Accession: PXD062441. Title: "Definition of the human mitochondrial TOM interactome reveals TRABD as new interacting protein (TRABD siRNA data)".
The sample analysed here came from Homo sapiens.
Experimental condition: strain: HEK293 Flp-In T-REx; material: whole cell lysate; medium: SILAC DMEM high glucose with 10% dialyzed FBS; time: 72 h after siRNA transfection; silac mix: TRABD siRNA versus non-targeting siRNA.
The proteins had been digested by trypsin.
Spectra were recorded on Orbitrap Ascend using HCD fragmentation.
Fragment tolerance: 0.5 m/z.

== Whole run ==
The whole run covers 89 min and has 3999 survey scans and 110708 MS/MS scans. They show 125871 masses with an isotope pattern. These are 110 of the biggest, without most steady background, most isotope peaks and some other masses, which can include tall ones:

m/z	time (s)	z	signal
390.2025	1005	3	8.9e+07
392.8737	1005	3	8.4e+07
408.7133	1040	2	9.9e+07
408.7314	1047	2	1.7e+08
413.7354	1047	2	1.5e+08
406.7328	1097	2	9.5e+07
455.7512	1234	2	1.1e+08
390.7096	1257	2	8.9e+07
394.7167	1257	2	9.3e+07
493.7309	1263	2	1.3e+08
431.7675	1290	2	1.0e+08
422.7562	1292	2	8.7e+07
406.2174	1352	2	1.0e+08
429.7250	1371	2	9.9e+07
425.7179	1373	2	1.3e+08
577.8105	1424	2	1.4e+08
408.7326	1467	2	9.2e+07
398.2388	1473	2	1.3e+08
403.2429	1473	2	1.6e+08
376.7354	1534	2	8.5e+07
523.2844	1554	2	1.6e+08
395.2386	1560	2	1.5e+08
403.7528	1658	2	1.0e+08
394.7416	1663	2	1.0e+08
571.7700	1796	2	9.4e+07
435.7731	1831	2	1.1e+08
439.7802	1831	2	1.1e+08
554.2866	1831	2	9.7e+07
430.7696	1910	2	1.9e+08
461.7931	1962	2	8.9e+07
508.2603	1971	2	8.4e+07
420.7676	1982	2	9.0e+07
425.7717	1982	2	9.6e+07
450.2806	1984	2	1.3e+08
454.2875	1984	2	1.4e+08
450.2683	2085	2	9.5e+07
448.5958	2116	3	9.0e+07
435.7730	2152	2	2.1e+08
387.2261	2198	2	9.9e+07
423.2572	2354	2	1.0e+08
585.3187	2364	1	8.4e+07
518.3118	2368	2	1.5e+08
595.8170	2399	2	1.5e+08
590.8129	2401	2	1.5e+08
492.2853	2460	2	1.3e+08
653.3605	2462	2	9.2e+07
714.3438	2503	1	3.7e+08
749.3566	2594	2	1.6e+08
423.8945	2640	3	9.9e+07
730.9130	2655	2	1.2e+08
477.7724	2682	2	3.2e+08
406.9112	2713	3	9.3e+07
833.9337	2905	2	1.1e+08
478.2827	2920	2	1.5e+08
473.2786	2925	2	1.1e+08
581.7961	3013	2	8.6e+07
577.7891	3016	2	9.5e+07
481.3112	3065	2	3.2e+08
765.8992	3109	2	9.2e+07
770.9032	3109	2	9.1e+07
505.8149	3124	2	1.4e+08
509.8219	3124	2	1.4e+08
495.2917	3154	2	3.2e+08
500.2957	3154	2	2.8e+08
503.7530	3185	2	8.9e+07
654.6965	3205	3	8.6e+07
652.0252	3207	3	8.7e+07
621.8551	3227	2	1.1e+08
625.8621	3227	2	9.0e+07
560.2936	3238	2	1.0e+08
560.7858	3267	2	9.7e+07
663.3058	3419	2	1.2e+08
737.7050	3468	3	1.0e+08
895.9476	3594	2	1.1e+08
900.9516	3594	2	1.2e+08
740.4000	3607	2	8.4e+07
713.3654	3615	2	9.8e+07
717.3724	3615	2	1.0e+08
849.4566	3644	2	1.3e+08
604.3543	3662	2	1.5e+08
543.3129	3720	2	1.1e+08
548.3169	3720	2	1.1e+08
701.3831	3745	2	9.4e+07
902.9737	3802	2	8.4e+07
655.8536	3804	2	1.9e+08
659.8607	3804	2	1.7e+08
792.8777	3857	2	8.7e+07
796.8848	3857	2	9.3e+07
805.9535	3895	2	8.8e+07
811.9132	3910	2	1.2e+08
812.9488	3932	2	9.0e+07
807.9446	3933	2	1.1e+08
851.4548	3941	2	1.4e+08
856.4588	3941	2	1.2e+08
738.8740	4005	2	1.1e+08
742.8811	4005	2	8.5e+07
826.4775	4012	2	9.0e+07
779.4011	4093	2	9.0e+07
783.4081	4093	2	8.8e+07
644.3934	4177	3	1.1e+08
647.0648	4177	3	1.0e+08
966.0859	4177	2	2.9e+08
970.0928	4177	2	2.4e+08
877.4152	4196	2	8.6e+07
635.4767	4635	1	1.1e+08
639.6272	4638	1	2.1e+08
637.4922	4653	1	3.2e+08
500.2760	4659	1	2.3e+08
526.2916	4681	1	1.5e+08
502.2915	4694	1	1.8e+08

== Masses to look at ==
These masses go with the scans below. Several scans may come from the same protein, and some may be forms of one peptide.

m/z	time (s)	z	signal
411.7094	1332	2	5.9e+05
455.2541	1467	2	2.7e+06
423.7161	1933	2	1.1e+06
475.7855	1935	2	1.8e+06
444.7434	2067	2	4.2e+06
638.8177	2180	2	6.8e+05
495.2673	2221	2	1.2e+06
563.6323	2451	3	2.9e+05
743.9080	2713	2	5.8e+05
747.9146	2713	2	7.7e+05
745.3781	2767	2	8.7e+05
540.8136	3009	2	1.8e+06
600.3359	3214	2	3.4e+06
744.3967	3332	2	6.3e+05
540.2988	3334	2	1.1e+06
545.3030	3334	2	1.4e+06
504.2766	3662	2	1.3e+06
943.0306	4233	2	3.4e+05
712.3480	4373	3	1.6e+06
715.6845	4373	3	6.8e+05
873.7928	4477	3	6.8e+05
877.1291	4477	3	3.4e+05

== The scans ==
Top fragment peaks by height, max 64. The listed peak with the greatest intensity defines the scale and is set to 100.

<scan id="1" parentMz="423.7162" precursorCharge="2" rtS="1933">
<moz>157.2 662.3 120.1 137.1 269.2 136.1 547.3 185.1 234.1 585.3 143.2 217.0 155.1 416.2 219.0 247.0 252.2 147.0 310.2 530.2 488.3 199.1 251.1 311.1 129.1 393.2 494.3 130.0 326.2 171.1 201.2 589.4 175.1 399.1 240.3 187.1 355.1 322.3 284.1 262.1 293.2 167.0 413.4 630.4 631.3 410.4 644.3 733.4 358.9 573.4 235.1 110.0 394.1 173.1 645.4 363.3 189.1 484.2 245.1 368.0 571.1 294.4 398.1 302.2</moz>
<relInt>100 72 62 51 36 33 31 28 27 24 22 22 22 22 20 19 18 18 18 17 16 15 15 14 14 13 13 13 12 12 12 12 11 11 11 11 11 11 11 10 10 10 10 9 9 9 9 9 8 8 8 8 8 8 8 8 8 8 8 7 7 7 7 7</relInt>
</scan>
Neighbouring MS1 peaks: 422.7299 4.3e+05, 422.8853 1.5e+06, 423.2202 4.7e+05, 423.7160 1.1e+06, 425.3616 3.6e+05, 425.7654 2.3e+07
Peaks accounted for:
  155.1 y1
  269.2 y2
  416.2 y3
  547.3 y4
  662.3 y5
  185.1 b2
  137.1 y1-H2O
  252.2 y2-NH3
  398.1 y3-H2O
  530.2 y4-NH3
  644.3 y5-H2O
  157.2 a2
  120.1 Imm-F
Best hit: AIDMFNK(+8.01), 99%
Protein: Mitochondrial import receptor subunit TOM70 (TOMM70, O94826)

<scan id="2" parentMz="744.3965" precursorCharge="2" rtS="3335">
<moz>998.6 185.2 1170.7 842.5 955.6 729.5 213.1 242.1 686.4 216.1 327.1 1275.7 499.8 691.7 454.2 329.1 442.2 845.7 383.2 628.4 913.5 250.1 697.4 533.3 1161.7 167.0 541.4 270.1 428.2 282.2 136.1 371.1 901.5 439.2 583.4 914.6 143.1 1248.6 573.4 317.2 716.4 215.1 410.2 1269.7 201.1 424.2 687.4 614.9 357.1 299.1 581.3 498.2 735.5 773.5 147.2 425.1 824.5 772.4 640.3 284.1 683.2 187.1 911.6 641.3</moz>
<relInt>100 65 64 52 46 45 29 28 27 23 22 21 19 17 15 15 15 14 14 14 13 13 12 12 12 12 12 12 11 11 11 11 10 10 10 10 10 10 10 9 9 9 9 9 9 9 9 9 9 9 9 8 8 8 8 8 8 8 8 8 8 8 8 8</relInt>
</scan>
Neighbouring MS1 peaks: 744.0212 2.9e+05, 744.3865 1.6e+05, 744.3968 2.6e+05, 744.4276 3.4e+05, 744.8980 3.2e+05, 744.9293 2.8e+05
Peaks accounted for:
  282.2 y2
  383.2 y3
  583.4 y5
  697.4 y6
  901.5 y8
  998.6 y9
  499.8 y9++
  1161.7 y10
  581.3 y10++
  1275.7 y11
  213.1 b2
  327.1 b3
  773.5 b7-H2O
  299.1 a3
  185.2 y1 or a2
  735.5 p-H2O++
  136.1 Imm-Y
Best hit: LVNYPGFNISTPR(+10.01), 99%
Protein: Zinc finger CCHC domain-containing protein 8 (ZCCHC8, Q6NZY4)

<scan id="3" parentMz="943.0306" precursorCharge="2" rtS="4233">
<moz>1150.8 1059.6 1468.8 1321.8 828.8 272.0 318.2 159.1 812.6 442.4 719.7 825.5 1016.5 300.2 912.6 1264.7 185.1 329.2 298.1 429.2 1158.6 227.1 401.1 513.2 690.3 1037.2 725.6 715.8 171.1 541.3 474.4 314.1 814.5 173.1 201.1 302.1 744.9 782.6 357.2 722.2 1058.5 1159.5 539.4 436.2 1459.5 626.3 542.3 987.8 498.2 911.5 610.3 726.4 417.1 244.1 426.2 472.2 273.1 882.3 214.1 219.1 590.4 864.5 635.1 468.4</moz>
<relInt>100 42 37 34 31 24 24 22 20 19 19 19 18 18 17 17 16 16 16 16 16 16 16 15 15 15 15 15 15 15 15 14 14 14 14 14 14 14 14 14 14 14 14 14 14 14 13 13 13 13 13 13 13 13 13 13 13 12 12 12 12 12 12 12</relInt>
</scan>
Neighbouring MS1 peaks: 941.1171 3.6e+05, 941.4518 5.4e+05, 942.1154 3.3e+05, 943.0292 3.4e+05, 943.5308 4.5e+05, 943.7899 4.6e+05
Peaks accounted for:
  185.1 y1
  272.0 y2
  329.2 y3
  442.4 y4
  513.2 y5
  626.3 y6
  725.6 y7
  812.6 y8
  1150.8 y11
  1264.7 y12
  1321.8 y13
  1468.8 y14
  171.1 b2
  318.2 b3
  417.1 b4
  300.2 b3-H2O
  814.5 b8-H2O
Best hit: GIFVFGNPQLSVIALGSR(+10.01), 99%
Protein: Sphingosine-1-phosphate lyase 1 (SGPL1, O95470)

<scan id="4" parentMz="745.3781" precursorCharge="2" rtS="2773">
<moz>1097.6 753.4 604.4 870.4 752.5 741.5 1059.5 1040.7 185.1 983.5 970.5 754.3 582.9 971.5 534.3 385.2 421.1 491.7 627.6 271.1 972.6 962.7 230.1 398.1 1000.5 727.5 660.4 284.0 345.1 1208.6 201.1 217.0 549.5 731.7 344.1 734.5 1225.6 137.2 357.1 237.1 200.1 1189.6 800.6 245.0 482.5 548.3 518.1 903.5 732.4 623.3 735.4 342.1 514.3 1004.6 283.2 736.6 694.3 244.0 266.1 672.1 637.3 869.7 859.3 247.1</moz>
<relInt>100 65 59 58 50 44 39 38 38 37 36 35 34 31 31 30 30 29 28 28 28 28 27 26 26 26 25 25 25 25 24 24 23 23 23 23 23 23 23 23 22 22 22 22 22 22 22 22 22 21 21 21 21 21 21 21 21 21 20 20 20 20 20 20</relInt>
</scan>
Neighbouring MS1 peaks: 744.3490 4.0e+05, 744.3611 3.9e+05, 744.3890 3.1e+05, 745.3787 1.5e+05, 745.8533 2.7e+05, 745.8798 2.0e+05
Peaks accounted for:
  185.1 y1
  385.2 y3
  514.3 y4
  627.6 y5
  741.5 y6
  870.4 y7
  983.5 y8
  1040.7 y9
  1097.6 y10
  549.5 y10++
  1225.6 y11
  1208.6 y11-NH3
  247.1 b2-H2O
  732.4 b7-NH3
  237.1 a2
Best hit: YTQGGLENLELSR(+10.01), 99%
Protein: ER membrane protein complex subunit 2 (EMC2, Q15006)

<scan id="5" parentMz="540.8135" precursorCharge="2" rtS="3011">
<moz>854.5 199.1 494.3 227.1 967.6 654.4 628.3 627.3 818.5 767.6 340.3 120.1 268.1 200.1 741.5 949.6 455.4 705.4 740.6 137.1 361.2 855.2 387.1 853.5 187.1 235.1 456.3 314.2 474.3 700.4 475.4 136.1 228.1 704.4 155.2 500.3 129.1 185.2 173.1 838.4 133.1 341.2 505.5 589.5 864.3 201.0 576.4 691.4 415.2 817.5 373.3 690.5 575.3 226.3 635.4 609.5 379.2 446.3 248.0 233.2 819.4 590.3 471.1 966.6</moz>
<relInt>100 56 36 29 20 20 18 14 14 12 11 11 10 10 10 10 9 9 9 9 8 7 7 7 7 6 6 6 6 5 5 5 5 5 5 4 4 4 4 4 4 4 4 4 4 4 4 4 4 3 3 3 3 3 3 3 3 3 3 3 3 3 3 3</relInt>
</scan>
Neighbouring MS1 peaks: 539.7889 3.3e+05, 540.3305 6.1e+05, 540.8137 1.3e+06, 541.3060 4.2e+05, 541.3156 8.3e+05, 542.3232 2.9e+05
Peaks accounted for:
  155.2 y1
  268.1 y2
  494.3 y4
  654.4 y5
  767.6 y6
  854.5 y7
  967.6 y8
  227.1 b2
  314.2 b3
  137.1 y1-H2O
  379.2 y3-H2O
  949.6 y8-H2O
  199.1 a2
Best hit: ILSLC(+57.02)PEIK(+8.01), 99%
Protein: Pyridoxal phosphate homeostasis protein (PLPBP, O94903)

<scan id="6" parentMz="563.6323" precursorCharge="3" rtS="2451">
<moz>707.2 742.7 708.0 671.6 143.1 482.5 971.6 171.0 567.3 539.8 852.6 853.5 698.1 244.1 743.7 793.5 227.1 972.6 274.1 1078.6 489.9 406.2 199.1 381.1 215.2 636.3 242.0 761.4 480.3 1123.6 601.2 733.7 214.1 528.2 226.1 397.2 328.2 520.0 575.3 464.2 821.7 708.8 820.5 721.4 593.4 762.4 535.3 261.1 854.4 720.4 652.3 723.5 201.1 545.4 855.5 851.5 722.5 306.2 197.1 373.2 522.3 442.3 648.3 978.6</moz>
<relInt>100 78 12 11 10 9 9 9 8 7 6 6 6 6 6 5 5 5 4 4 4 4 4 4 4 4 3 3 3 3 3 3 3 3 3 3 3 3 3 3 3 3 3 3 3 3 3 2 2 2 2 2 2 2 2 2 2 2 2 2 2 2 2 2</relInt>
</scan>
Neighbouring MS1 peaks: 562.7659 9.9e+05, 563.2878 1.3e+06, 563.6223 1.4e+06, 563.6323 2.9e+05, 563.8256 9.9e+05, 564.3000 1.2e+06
Peaks accounted for:
  1078.6 y10
  539.8 y10++
  575.3 y11++
  199.1 b2
  328.2 b3
  522.3 b5-H2O
  171.0 a2
  482.5 y9-H2O++ or y9-NH3++
Best hit: TPEIVAPQSAHAAFNK(+8.01), 55%
Protein: Sphingosine-1-phosphate lyase 1 (SGPL1, O95470), if the peptide is right

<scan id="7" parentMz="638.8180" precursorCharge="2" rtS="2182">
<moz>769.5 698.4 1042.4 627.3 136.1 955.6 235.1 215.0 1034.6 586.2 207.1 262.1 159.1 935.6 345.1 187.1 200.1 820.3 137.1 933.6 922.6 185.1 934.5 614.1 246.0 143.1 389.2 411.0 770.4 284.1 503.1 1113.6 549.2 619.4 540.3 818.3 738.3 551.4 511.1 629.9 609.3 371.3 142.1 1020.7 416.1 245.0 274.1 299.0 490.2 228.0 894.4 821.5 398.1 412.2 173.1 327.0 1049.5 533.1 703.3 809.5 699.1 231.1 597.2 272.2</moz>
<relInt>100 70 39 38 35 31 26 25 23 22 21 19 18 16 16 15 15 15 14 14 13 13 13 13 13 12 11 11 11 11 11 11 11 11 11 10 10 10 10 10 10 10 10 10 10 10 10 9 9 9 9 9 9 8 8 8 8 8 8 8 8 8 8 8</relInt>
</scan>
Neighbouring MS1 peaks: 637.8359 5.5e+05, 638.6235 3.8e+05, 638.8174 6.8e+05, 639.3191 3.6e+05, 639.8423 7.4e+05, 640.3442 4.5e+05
Peaks accounted for:
  185.1 y1
  299.0 y2
  540.3 y4
  627.3 y5
  698.4 y6
  769.5 y7
  955.6 y8
  1042.4 y9
  1113.6 y10
  235.1 b2
  609.3 y5-H2O
  490.2 b4-H2O
  207.1 a2
  629.9 p-H2O++
  159.1 Imm-W
  770.4 y7 isotope
Best hit: YASWAASQINR(+10.01), 99%
Protein: ER membrane protein complex subunit 2 (EMC2, Q15006)

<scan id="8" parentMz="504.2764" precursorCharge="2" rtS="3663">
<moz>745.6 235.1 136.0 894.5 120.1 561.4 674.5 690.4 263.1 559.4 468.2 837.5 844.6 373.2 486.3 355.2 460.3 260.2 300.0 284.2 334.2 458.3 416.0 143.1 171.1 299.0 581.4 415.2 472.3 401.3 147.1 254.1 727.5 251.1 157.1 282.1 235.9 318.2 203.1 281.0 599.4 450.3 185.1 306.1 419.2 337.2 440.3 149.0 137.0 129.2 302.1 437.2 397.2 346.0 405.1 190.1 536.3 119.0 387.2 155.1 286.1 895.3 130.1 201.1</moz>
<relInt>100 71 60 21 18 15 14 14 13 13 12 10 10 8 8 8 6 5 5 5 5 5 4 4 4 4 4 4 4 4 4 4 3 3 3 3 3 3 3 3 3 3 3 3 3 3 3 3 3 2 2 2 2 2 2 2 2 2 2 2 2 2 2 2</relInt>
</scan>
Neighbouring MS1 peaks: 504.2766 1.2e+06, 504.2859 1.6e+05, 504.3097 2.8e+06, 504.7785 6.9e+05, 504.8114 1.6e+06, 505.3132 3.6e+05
Peaks accounted for:
  155.1 y1
  254.1 y2
  401.3 y3
  472.3 y4
  559.4 y5
  690.4 y6
  837.5 y7
  894.5 y8
  171.1 b2
  318.2 b3
  536.3 b5
  143.1 a2
  120.1 Imm-F
Best hit: LGFMSAFVK(+8.01), 99%
Protein: Dihydrolipoyllysine-residue succinyltransferase component of 2-oxoglutarate dehydrogenase complex, mitochondrial (DLST, P36957)

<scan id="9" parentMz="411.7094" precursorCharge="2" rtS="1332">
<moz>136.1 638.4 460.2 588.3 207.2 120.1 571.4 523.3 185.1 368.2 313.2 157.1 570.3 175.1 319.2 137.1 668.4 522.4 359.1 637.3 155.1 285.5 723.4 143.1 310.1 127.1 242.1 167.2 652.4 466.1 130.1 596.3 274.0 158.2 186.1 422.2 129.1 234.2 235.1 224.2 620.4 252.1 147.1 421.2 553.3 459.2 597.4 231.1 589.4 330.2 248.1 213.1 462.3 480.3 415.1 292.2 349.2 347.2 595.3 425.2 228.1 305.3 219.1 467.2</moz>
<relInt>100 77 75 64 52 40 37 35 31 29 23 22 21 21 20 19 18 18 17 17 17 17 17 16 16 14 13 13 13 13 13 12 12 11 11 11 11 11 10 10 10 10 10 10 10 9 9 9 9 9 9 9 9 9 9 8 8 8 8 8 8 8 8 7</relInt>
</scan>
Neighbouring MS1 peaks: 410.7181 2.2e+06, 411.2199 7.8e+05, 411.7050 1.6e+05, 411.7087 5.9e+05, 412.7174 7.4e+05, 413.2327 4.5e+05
Peaks accounted for:
  185.1 y1
  242.1 y2
  313.2 y3
  460.2 y4
  588.3 y5
  235.1 b2
  638.4 b6
  207.2 a2
  120.1 Imm-F
  136.1 Imm-Y
  589.4 y5 isotope
Best hit: AYQFAGR(+10.01), 99%
Protein: ER membrane protein complex subunit 2 (EMC2, Q15006)

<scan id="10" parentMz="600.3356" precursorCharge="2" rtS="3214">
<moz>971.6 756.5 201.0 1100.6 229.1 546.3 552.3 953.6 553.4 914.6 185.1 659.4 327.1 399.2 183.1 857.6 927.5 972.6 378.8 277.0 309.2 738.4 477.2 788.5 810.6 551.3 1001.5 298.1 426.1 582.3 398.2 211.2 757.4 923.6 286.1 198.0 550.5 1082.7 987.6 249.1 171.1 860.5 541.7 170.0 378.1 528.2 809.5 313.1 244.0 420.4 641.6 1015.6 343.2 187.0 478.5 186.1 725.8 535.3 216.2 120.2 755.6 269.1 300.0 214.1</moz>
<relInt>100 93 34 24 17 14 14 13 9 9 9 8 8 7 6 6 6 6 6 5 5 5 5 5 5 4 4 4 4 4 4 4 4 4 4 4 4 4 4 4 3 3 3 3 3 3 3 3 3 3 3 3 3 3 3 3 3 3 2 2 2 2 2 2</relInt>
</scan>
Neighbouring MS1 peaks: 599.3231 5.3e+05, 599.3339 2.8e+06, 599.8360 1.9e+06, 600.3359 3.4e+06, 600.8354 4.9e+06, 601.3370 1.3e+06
Peaks accounted for:
  185.1 y1
  298.1 y2
  399.2 y3
  546.3 y4
  659.4 y5
  756.5 y6
  378.8 y6++
  857.6 y7
  914.6 y8
  971.6 y9
  1100.6 y10
  229.1 b2
  286.1 b3
  343.2 b4
  1015.6 b10
  528.2 y4-H2O
  953.6 y9-H2O
  1082.7 y10-H2O
  211.2 b2-H2O
  201.0 a2
  987.6 a10
  120.2 Imm-F
  757.4 y6 isotope
  972.6 y9 isotope
Best hit: VEGGTPLFTLR(+10.01), 99%
Protein: Dihydrolipoyllysine-residue succinyltransferase component of 2-oxoglutarate dehydrogenase complex, mitochondrial (DLST, P36957)

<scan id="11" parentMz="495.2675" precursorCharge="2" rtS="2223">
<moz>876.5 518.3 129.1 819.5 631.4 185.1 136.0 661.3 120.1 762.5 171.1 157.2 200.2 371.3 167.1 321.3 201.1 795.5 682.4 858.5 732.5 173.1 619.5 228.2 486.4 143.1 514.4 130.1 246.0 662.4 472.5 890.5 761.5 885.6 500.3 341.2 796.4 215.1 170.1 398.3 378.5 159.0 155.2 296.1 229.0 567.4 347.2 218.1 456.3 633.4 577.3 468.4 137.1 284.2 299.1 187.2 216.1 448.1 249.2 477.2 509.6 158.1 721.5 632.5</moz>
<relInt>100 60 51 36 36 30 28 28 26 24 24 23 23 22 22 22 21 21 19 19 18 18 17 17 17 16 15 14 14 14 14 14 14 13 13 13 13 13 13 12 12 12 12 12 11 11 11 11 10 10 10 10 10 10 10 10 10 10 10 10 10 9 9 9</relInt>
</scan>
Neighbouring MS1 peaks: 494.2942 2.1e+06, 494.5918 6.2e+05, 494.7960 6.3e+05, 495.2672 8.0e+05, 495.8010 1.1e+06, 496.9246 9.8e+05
Peaks accounted for:
  185.1 y1
  371.3 y3
  518.3 y4
  631.4 y5
  732.5 y6
  819.5 y7
  876.5 y8
  171.1 b2
  500.3 y4-H2O
  858.5 y8-H2O
  143.1 a2
  486.4 p-H2O++
  120.1 Imm-F
  632.5 y5 isotope
Best hit: IGSTIFGER(+10.01), 99%
Protein: Pyridoxal phosphate homeostasis protein (PLPBP, O94903)

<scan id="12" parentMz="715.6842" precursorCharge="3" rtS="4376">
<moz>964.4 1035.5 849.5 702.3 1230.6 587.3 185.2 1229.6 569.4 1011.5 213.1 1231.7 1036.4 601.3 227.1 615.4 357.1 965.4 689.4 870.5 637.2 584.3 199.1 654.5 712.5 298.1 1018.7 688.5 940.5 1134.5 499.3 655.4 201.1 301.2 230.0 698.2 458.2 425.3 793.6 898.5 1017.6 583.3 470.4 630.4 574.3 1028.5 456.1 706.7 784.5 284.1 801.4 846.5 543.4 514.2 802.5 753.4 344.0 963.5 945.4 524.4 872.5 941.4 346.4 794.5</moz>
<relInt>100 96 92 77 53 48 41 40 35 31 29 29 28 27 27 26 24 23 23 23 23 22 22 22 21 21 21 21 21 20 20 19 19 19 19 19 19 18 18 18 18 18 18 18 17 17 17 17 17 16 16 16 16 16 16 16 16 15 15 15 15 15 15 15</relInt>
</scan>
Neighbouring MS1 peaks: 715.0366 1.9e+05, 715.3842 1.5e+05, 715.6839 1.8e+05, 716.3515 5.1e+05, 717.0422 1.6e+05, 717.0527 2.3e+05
Peaks accounted for:
  185.2 y1
  298.1 y2
  458.2 y3
  587.3 y4
  702.3 y5
  849.5 y6
  425.3 y6++
  964.4 y7
  1035.5 y8
  1134.5 y9
  227.1 b2
  583.3 b5
  940.5 b8
  1011.5 b9
  199.1 a2
  654.5 a6
  941.4 b8 isotope
  965.4 y7 isotope
  1036.4 y8 isotope
Best hit: ILLDQVEEAVADFDEC(+57.02)IR(+10.01), 99%
Protein: Mitochondrial import receptor subunit TOM70 (TOMM70, O94826)

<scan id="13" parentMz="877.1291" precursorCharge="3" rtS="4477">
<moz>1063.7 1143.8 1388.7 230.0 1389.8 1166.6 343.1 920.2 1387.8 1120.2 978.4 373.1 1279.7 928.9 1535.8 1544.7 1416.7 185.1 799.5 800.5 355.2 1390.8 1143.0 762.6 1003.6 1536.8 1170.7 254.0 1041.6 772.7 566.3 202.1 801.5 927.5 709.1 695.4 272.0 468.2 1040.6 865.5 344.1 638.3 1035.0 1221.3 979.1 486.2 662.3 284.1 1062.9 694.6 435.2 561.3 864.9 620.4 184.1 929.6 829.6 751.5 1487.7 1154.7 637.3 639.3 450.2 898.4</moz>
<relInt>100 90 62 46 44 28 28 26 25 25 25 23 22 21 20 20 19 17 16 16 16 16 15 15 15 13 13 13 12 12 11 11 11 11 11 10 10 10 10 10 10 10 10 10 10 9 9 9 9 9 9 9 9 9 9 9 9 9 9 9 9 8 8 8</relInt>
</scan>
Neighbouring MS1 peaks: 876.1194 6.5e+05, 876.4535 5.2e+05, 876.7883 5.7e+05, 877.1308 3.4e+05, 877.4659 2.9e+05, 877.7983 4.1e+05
Peaks accounted for:
  185.1 y1
  284.1 y2
  662.3 y5
  1003.6 y8
  1166.6 y9
  1279.7 y10
  1416.7 y11
  709.1 y11++
  1487.7 y12
  1544.7 y13
  829.6 y14++
  864.9 y15++
  978.4 y17++
  1035.0 y18++
  1063.7 y19++
  1120.2 y20++
  1170.7 y21++
  1221.3 y22++
  561.3 b6
  373.1 b4-H2O
  486.2 b5-H2O
Best hit: STTTIGLVQALGAHLYQNVFAC(+57.02)VR(+10.01), 99%
Protein: C-1-tetrahydrofolate synthase, cytoplasmic (MTHFD1, P11586)

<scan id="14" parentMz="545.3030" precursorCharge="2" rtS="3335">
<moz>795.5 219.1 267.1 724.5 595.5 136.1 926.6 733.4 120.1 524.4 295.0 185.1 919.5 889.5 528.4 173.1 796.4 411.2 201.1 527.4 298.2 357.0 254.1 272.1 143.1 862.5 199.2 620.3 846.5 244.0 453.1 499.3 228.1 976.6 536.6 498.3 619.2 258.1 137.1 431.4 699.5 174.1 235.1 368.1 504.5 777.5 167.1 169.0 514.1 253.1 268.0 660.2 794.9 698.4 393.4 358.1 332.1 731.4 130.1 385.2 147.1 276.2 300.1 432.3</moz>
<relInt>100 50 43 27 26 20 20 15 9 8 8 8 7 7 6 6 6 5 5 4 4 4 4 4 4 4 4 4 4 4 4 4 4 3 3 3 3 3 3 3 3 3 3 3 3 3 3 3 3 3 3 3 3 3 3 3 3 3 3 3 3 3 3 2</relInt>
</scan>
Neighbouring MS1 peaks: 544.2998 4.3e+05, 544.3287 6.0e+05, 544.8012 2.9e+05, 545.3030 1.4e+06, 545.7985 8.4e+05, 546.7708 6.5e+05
Peaks accounted for:
  185.1 y1
  298.2 y2
  411.2 y3
  524.4 y4
  595.5 y5
  724.5 y6
  795.5 y7
  926.6 y8
  295.0 b2
  393.4 y3-H2O
  777.5 y7-H2O
  267.1 a2
  796.4 y7 isotope
Best hit: YMAEALLLR(+10.01), 99%
Protein: Mitochondrial import receptor subunit TOM70 (TOMM70, O94826)

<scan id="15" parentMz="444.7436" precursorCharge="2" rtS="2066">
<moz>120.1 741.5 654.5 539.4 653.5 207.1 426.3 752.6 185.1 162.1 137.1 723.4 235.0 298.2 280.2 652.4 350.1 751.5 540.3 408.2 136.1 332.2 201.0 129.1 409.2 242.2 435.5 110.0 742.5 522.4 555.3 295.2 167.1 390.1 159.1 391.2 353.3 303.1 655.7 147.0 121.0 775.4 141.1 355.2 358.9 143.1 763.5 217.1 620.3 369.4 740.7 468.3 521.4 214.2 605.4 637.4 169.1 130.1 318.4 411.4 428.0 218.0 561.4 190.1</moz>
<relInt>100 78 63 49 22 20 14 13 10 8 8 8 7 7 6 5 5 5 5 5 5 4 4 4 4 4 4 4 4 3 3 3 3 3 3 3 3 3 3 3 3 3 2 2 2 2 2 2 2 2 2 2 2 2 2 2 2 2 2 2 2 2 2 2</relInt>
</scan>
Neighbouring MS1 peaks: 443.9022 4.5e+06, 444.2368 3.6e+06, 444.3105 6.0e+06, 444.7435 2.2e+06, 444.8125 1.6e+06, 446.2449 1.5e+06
Peaks accounted for:
  185.1 y1
  298.2 y2
  426.3 y3
  539.4 y4
  654.5 y5
  741.5 y6
  350.1 b3
  167.1 y1-H2O
  280.2 y2-H2O
  408.2 y3-H2O
  521.4 y4-H2O
  522.4 y4-NH3
  637.4 y5-NH3
  723.4 y6-H2O
  217.1 b2-H2O
  332.2 b3-H2O
  207.1 a2
  540.3 y4 isotope
  742.5 y6 isotope
Best hit: FSDIQIR(+10.01), 99%
Protein: C-1-tetrahydrofolate synthase, cytoplasmic (MTHFD1, P11586)

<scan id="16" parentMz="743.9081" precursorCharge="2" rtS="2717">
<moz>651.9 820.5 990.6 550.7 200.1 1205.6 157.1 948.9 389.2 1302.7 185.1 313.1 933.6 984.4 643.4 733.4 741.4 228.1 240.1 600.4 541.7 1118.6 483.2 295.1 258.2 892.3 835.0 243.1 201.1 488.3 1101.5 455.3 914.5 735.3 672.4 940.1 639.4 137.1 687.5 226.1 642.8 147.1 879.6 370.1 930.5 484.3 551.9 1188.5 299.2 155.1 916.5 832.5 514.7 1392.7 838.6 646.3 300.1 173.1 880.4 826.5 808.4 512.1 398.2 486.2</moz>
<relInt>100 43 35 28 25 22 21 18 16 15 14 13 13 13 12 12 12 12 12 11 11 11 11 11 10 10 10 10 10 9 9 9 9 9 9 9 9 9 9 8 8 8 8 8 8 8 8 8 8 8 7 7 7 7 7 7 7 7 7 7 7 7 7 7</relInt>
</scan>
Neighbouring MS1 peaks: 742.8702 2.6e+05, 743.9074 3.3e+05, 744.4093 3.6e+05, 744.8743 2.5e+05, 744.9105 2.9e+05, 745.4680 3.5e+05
Peaks accounted for:
  147.1 y1
  389.2 y3
  488.3 y4
  646.3 y6
  733.4 y7
  820.5 y8
  933.6 y9
  990.6 y10
  1118.6 y11
  1205.6 y12
  1302.7 y13
  651.9 y13++
  185.1 b2
  258.2 y2-H2O
  916.5 y9-NH3
  1101.5 y11-NH3
  1188.5 y12-NH3
  157.1 a2
  639.4 a7
Best hit: ALPSQGLSSSAVLEK, 99%
Protein: Sphingosine-1-phosphate lyase 1 (SGPL1, O95470)

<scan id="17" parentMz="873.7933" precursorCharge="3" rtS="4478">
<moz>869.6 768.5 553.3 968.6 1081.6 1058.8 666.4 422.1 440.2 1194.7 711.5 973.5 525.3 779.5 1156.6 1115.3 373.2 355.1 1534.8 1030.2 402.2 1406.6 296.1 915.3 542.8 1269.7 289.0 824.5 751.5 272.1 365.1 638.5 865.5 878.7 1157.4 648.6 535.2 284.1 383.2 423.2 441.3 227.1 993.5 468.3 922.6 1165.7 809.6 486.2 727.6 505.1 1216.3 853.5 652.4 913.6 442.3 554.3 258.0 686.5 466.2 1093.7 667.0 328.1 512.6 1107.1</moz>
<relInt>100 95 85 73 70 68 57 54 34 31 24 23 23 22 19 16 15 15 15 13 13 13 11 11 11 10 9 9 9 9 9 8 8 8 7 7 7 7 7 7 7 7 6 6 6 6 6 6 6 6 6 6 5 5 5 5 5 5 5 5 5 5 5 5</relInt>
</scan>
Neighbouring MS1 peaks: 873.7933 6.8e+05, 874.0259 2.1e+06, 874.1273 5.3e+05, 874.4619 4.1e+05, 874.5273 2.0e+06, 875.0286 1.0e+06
Against scan 13, this peptide measures about 10.01 Da lighter. Moved by the same mass: that scan's y5 to 652.4, y8 to 993.5, y9 to 1156.6, y10 to 1269.7, y11 to 1406.6.
Peaks accounted for:
  505.1 y4
  652.4 y5
  751.5 y6
  865.5 y7
  993.5 y8
  1156.6 y9
  1269.7 y10
  1406.6 y11
  1534.8 y13
  824.5 y14++
  973.5 y17++
  1030.2 y18++
  1058.8 y19++
  1115.3 y20++
  1165.7 y21++
  1216.3 y22++
  1093.7 b21++
  272.1 b3-H2O
  373.2 b4-H2O
  486.2 b5-H2O
  667.0 b14-H2O++
  1157.4 y9 isotope
Best hit: STTTIGLVQALGAHLYQNVFAC(+57.02)VR, 99%
Protein: C-1-tetrahydrofolate synthase, cytoplasmic (MTHFD1, P11586)

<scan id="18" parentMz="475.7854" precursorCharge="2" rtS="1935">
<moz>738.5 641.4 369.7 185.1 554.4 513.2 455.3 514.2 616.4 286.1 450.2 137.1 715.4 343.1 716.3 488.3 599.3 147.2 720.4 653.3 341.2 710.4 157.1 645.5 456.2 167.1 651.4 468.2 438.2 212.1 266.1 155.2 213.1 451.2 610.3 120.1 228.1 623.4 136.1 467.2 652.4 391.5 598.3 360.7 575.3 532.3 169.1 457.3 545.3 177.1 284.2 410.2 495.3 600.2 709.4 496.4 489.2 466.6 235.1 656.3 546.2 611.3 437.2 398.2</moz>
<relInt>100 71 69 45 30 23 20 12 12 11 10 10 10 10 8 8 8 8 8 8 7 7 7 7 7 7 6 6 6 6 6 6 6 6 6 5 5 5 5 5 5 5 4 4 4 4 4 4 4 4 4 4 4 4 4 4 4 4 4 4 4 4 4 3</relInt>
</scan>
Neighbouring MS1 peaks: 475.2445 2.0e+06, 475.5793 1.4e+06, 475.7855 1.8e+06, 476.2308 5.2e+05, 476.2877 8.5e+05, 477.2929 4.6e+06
Peaks accounted for:
  284.2 y2
  341.2 y3
  455.3 y4
  554.4 y5
  641.4 y6
  738.5 y7
  369.7 y7++
  496.4 b5
  610.3 b6
  623.4 y6-H2O
  185.1 y1 or a2
  456.2 y4 isotope
Best hit: LVPSVNGVR(+10.01), 99%
Protein: C-1-tetrahydrofolate synthase, cytoplasmic (MTHFD1, P11586)

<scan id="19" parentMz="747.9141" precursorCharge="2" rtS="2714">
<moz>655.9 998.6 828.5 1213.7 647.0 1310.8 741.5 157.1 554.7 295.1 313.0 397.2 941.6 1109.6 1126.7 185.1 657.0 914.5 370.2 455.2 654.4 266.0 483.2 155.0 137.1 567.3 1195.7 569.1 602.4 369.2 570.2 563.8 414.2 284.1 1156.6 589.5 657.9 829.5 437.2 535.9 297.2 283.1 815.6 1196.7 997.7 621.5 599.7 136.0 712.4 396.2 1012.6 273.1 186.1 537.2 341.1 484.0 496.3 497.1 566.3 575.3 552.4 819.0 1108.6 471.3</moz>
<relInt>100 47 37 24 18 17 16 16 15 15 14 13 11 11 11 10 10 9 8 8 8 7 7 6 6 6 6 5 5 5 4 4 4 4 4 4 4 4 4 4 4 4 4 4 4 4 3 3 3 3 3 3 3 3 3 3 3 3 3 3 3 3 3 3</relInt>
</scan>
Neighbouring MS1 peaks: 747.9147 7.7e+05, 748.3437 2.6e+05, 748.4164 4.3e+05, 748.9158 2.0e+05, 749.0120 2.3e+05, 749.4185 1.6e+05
Against scan 16, this peptide measures about 8.01 Da heavier. The peaks in common include scan 16's b2. Shifted by that mass: that scan's y1 to 155.0, y3 to 397.2, y4 to 496.3, y6 to 654.4, y7 to 741.5.
Peaks accounted for:
  155.0 y1
  284.1 y2
  397.2 y3
  496.3 y4
  567.3 y5
  654.4 y6
  741.5 y7
  828.5 y8
  941.6 y9
  471.3 y9++
  998.6 y10
  1126.7 y11
  563.8 y11++
  1213.7 y12
  1310.8 y13
  655.9 y13++
  712.4 y14++
  185.1 b2
  369.2 b4
  137.1 y1-H2O
  1108.6 y11-H2O
  1109.6 y11-NH3
  1195.7 y12-H2O
  647.0 y13-H2O++
  537.2 b6-NH3
  157.1 a2
  829.5 y8 isotope
  1196.7 y12-H2O isotope
Best hit: ALPSQGLSSSAVLEK(+8.01), 99%
Protein: Sphingosine-1-phosphate lyase 1 (SGPL1, O95470)

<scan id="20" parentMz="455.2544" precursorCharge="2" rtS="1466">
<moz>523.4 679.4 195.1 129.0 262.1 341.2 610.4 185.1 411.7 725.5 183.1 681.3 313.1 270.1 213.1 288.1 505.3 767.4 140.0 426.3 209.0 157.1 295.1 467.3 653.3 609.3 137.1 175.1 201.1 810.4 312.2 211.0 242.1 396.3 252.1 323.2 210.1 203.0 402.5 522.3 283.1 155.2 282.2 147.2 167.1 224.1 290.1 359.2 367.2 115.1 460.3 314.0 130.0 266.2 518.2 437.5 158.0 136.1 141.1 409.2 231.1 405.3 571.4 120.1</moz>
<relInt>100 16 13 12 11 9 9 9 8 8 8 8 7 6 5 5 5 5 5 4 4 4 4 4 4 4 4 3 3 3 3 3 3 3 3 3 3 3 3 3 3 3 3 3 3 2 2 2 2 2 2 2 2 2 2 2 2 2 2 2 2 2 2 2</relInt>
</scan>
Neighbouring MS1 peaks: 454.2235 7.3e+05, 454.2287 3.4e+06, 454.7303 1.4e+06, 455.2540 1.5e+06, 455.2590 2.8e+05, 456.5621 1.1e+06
Peaks accounted for:
  185.1 y1
  242.1 y2
  313.1 y3
  426.3 y4
  523.4 y5
  262.1 y5++
  679.4 y7
  231.1 b2
  288.1 b3
  725.5 b8
  167.1 y1-H2O
  224.1 y2-H2O
  505.3 y5-H2O
  213.1 b2-H2O
  270.1 b3-H2O
  203.0 a2
  359.2 a4
Best hit: ETGVPIAGR(+10.01), 99%
Protein: C-1-tetrahydrofolate synthase, cytoplasmic (MTHFD1, P11586)

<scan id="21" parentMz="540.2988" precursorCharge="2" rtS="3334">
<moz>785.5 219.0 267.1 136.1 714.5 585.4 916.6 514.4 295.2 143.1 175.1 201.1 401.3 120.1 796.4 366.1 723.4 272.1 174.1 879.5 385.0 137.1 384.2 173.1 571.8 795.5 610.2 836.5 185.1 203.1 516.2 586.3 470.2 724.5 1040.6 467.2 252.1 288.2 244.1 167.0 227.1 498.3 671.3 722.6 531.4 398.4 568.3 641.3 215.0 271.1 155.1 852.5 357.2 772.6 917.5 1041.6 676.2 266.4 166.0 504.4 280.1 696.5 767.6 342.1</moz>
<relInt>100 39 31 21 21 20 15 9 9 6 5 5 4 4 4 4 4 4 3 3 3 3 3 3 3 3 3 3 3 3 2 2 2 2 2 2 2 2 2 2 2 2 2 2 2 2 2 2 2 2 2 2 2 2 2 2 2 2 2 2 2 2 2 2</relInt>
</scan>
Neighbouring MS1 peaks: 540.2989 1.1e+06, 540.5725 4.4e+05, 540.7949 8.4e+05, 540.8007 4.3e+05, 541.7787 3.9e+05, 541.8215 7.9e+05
Compared with scan 14, this peptide measures about 10.01 Da lighter. The peaks in common include scan 14's b2. Shifted by that mass: that scan's y1 to 175.1, y2 to 288.2, y3 to 401.3, y4 to 514.4, y5 to 585.4.
Peaks accounted for:
  175.1 y1
  288.2 y2
  401.3 y3
  514.4 y4
  585.4 y5
  714.5 y6
  785.5 y7
  916.6 y8
  295.2 b2
  366.1 b3
  568.3 y5-NH3
  267.1 a2
  467.2 a4
  531.4 p-H2O++
  586.3 y5 isotope
  917.5 y8 isotope
Best hit: YMAEALLLR, 99%
Protein: Mitochondrial import receptor subunit TOM70 (TOMM70, O94826)

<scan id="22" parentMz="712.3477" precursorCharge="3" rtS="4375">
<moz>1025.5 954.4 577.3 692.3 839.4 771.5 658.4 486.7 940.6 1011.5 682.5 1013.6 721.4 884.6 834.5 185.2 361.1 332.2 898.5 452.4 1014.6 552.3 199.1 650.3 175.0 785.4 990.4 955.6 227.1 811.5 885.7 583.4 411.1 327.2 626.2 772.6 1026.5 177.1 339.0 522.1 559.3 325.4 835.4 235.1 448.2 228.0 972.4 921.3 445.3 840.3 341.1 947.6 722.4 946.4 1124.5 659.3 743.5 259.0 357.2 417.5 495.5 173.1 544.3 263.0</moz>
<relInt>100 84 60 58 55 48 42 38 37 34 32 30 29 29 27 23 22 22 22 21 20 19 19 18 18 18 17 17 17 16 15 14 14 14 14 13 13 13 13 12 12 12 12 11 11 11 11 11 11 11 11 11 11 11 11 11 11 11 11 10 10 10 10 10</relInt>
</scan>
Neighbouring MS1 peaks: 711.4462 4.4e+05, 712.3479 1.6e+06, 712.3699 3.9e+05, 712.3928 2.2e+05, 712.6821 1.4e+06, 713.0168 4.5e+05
Against scan 12, this peptide measures about 10.01 Da lighter. Shared peaks include that scan's b2, b5 and b8. Shifted by that mass: scan 12's y1 to 175.0, y3 to 448.2, y4 to 577.3, y5 to 692.3, y6 to 839.4.
Peaks accounted for:
  175.0 y1
  448.2 y3
  577.3 y4
  692.3 y5
  839.4 y6
  954.4 y7
  1025.5 y8
  1124.5 y9
  898.5 y15++
  227.1 b2
  583.4 b5
  682.5 b6
  811.5 b7
  940.6 b8
  559.3 y4-H2O
  1011.5 y17++ or b9
  840.3 y6 isotope
  955.6 y7 isotope
  1026.5 y8 isotope
Best hit: ILLDQVEEAVADFDEC(+57.02)IR, 99%
Protein: Mitochondrial import receptor subunit TOM70 (TOMM70, O94826)

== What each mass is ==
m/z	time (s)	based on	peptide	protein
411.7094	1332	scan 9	AYQFAGR(+10.01)	EMC2
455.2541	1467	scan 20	ETGVPIAGR(+10.01)	MTHFD1
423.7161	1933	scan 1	AIDMFNK(+8.01)	TOMM70
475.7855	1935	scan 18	LVPSVNGVR(+10.01)	MTHFD1
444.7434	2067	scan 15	FSDIQIR(+10.01)	MTHFD1
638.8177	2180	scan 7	YASWAASQINR(+10.01)	EMC2
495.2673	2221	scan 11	IGSTIFGER(+10.01)	PLPBP
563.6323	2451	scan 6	TPEIVAPQSAHAAFNK(+8.01) (uncertain)	SGPL1, if the peptide is right
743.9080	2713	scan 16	ALPSQGLSSSAVLEK	SGPL1
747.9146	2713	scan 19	ALPSQGLSSSAVLEK(+8.01)	SGPL1
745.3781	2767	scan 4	YTQGGLENLELSR(+10.01)	EMC2
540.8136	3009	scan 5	ILSLC(+57.02)PEIK(+8.01)	PLPBP
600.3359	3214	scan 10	VEGGTPLFTLR(+10.01)	DLST
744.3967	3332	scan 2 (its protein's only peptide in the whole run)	LVNYPGFNISTPR(+10.01)	ZCCHC8 (rests on one peptide)
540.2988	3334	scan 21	YMAEALLLR	TOMM70
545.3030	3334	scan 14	YMAEALLLR(+10.01)	TOMM70
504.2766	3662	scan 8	LGFMSAFVK(+8.01)	DLST
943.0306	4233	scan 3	GIFVFGNPQLSVIALGSR(+10.01)	SGPL1
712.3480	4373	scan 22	ILLDQVEEAVADFDEC(+57.02)IR	TOMM70
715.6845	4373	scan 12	ILLDQVEEAVADFDEC(+57.02)IR(+10.01)	TOMM70
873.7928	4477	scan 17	STTTIGLVQALGAHLYQNVFAC(+57.02)VR	MTHFD1
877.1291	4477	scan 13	STTTIGLVQALGAHLYQNVFAC(+57.02)VR(+10.01)	MTHFD1

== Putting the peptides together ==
- Scans 1, 12, 14, 21 and 22: 3 peptides of Mitochondrial import receptor subunit TOM70 (TOMM70, O94826). These scans cover residues 327-335, 412-429 and 564-570 of its 608 residues.
- Scans 3, 16 and 19: 2 peptides of Sphingosine-1-phosphate lyase 1 (SGPL1, O95470). These scans cover residues 115-129 and 439-456 of its 568 residues. Scan 6 may belong here too.
- Scans 4, 7 and 9: 3 peptides of ER membrane protein complex subunit 2 (EMC2, Q15006). These scans cover residues 200-212 and 256-273 of its 297 residues.
- Scans 5 and 11: 2 peptides of Pyridoxal phosphate homeostasis protein (PLPBP, O94903). These scans cover residues 82-90 and 242-250 of its 275 residues.
- Scans 8 and 10: 2 peptides of Dihydrolipoyllysine-residue succinyltransferase component of 2-oxoglutarate dehydrogenase complex, mitochondrial (DLST, P36957). These scans cover residues 134-144 and 278-286 of its 453 residues.
- Scans 13, 15, 17, 18 and 20: 4 peptides of C-1-tetrahydrofolate synthase, cytoplasmic (MTHFD1, P11586). These scans cover residues 158-166, 387-410, 479-487 and 489-495 of its 935 residues.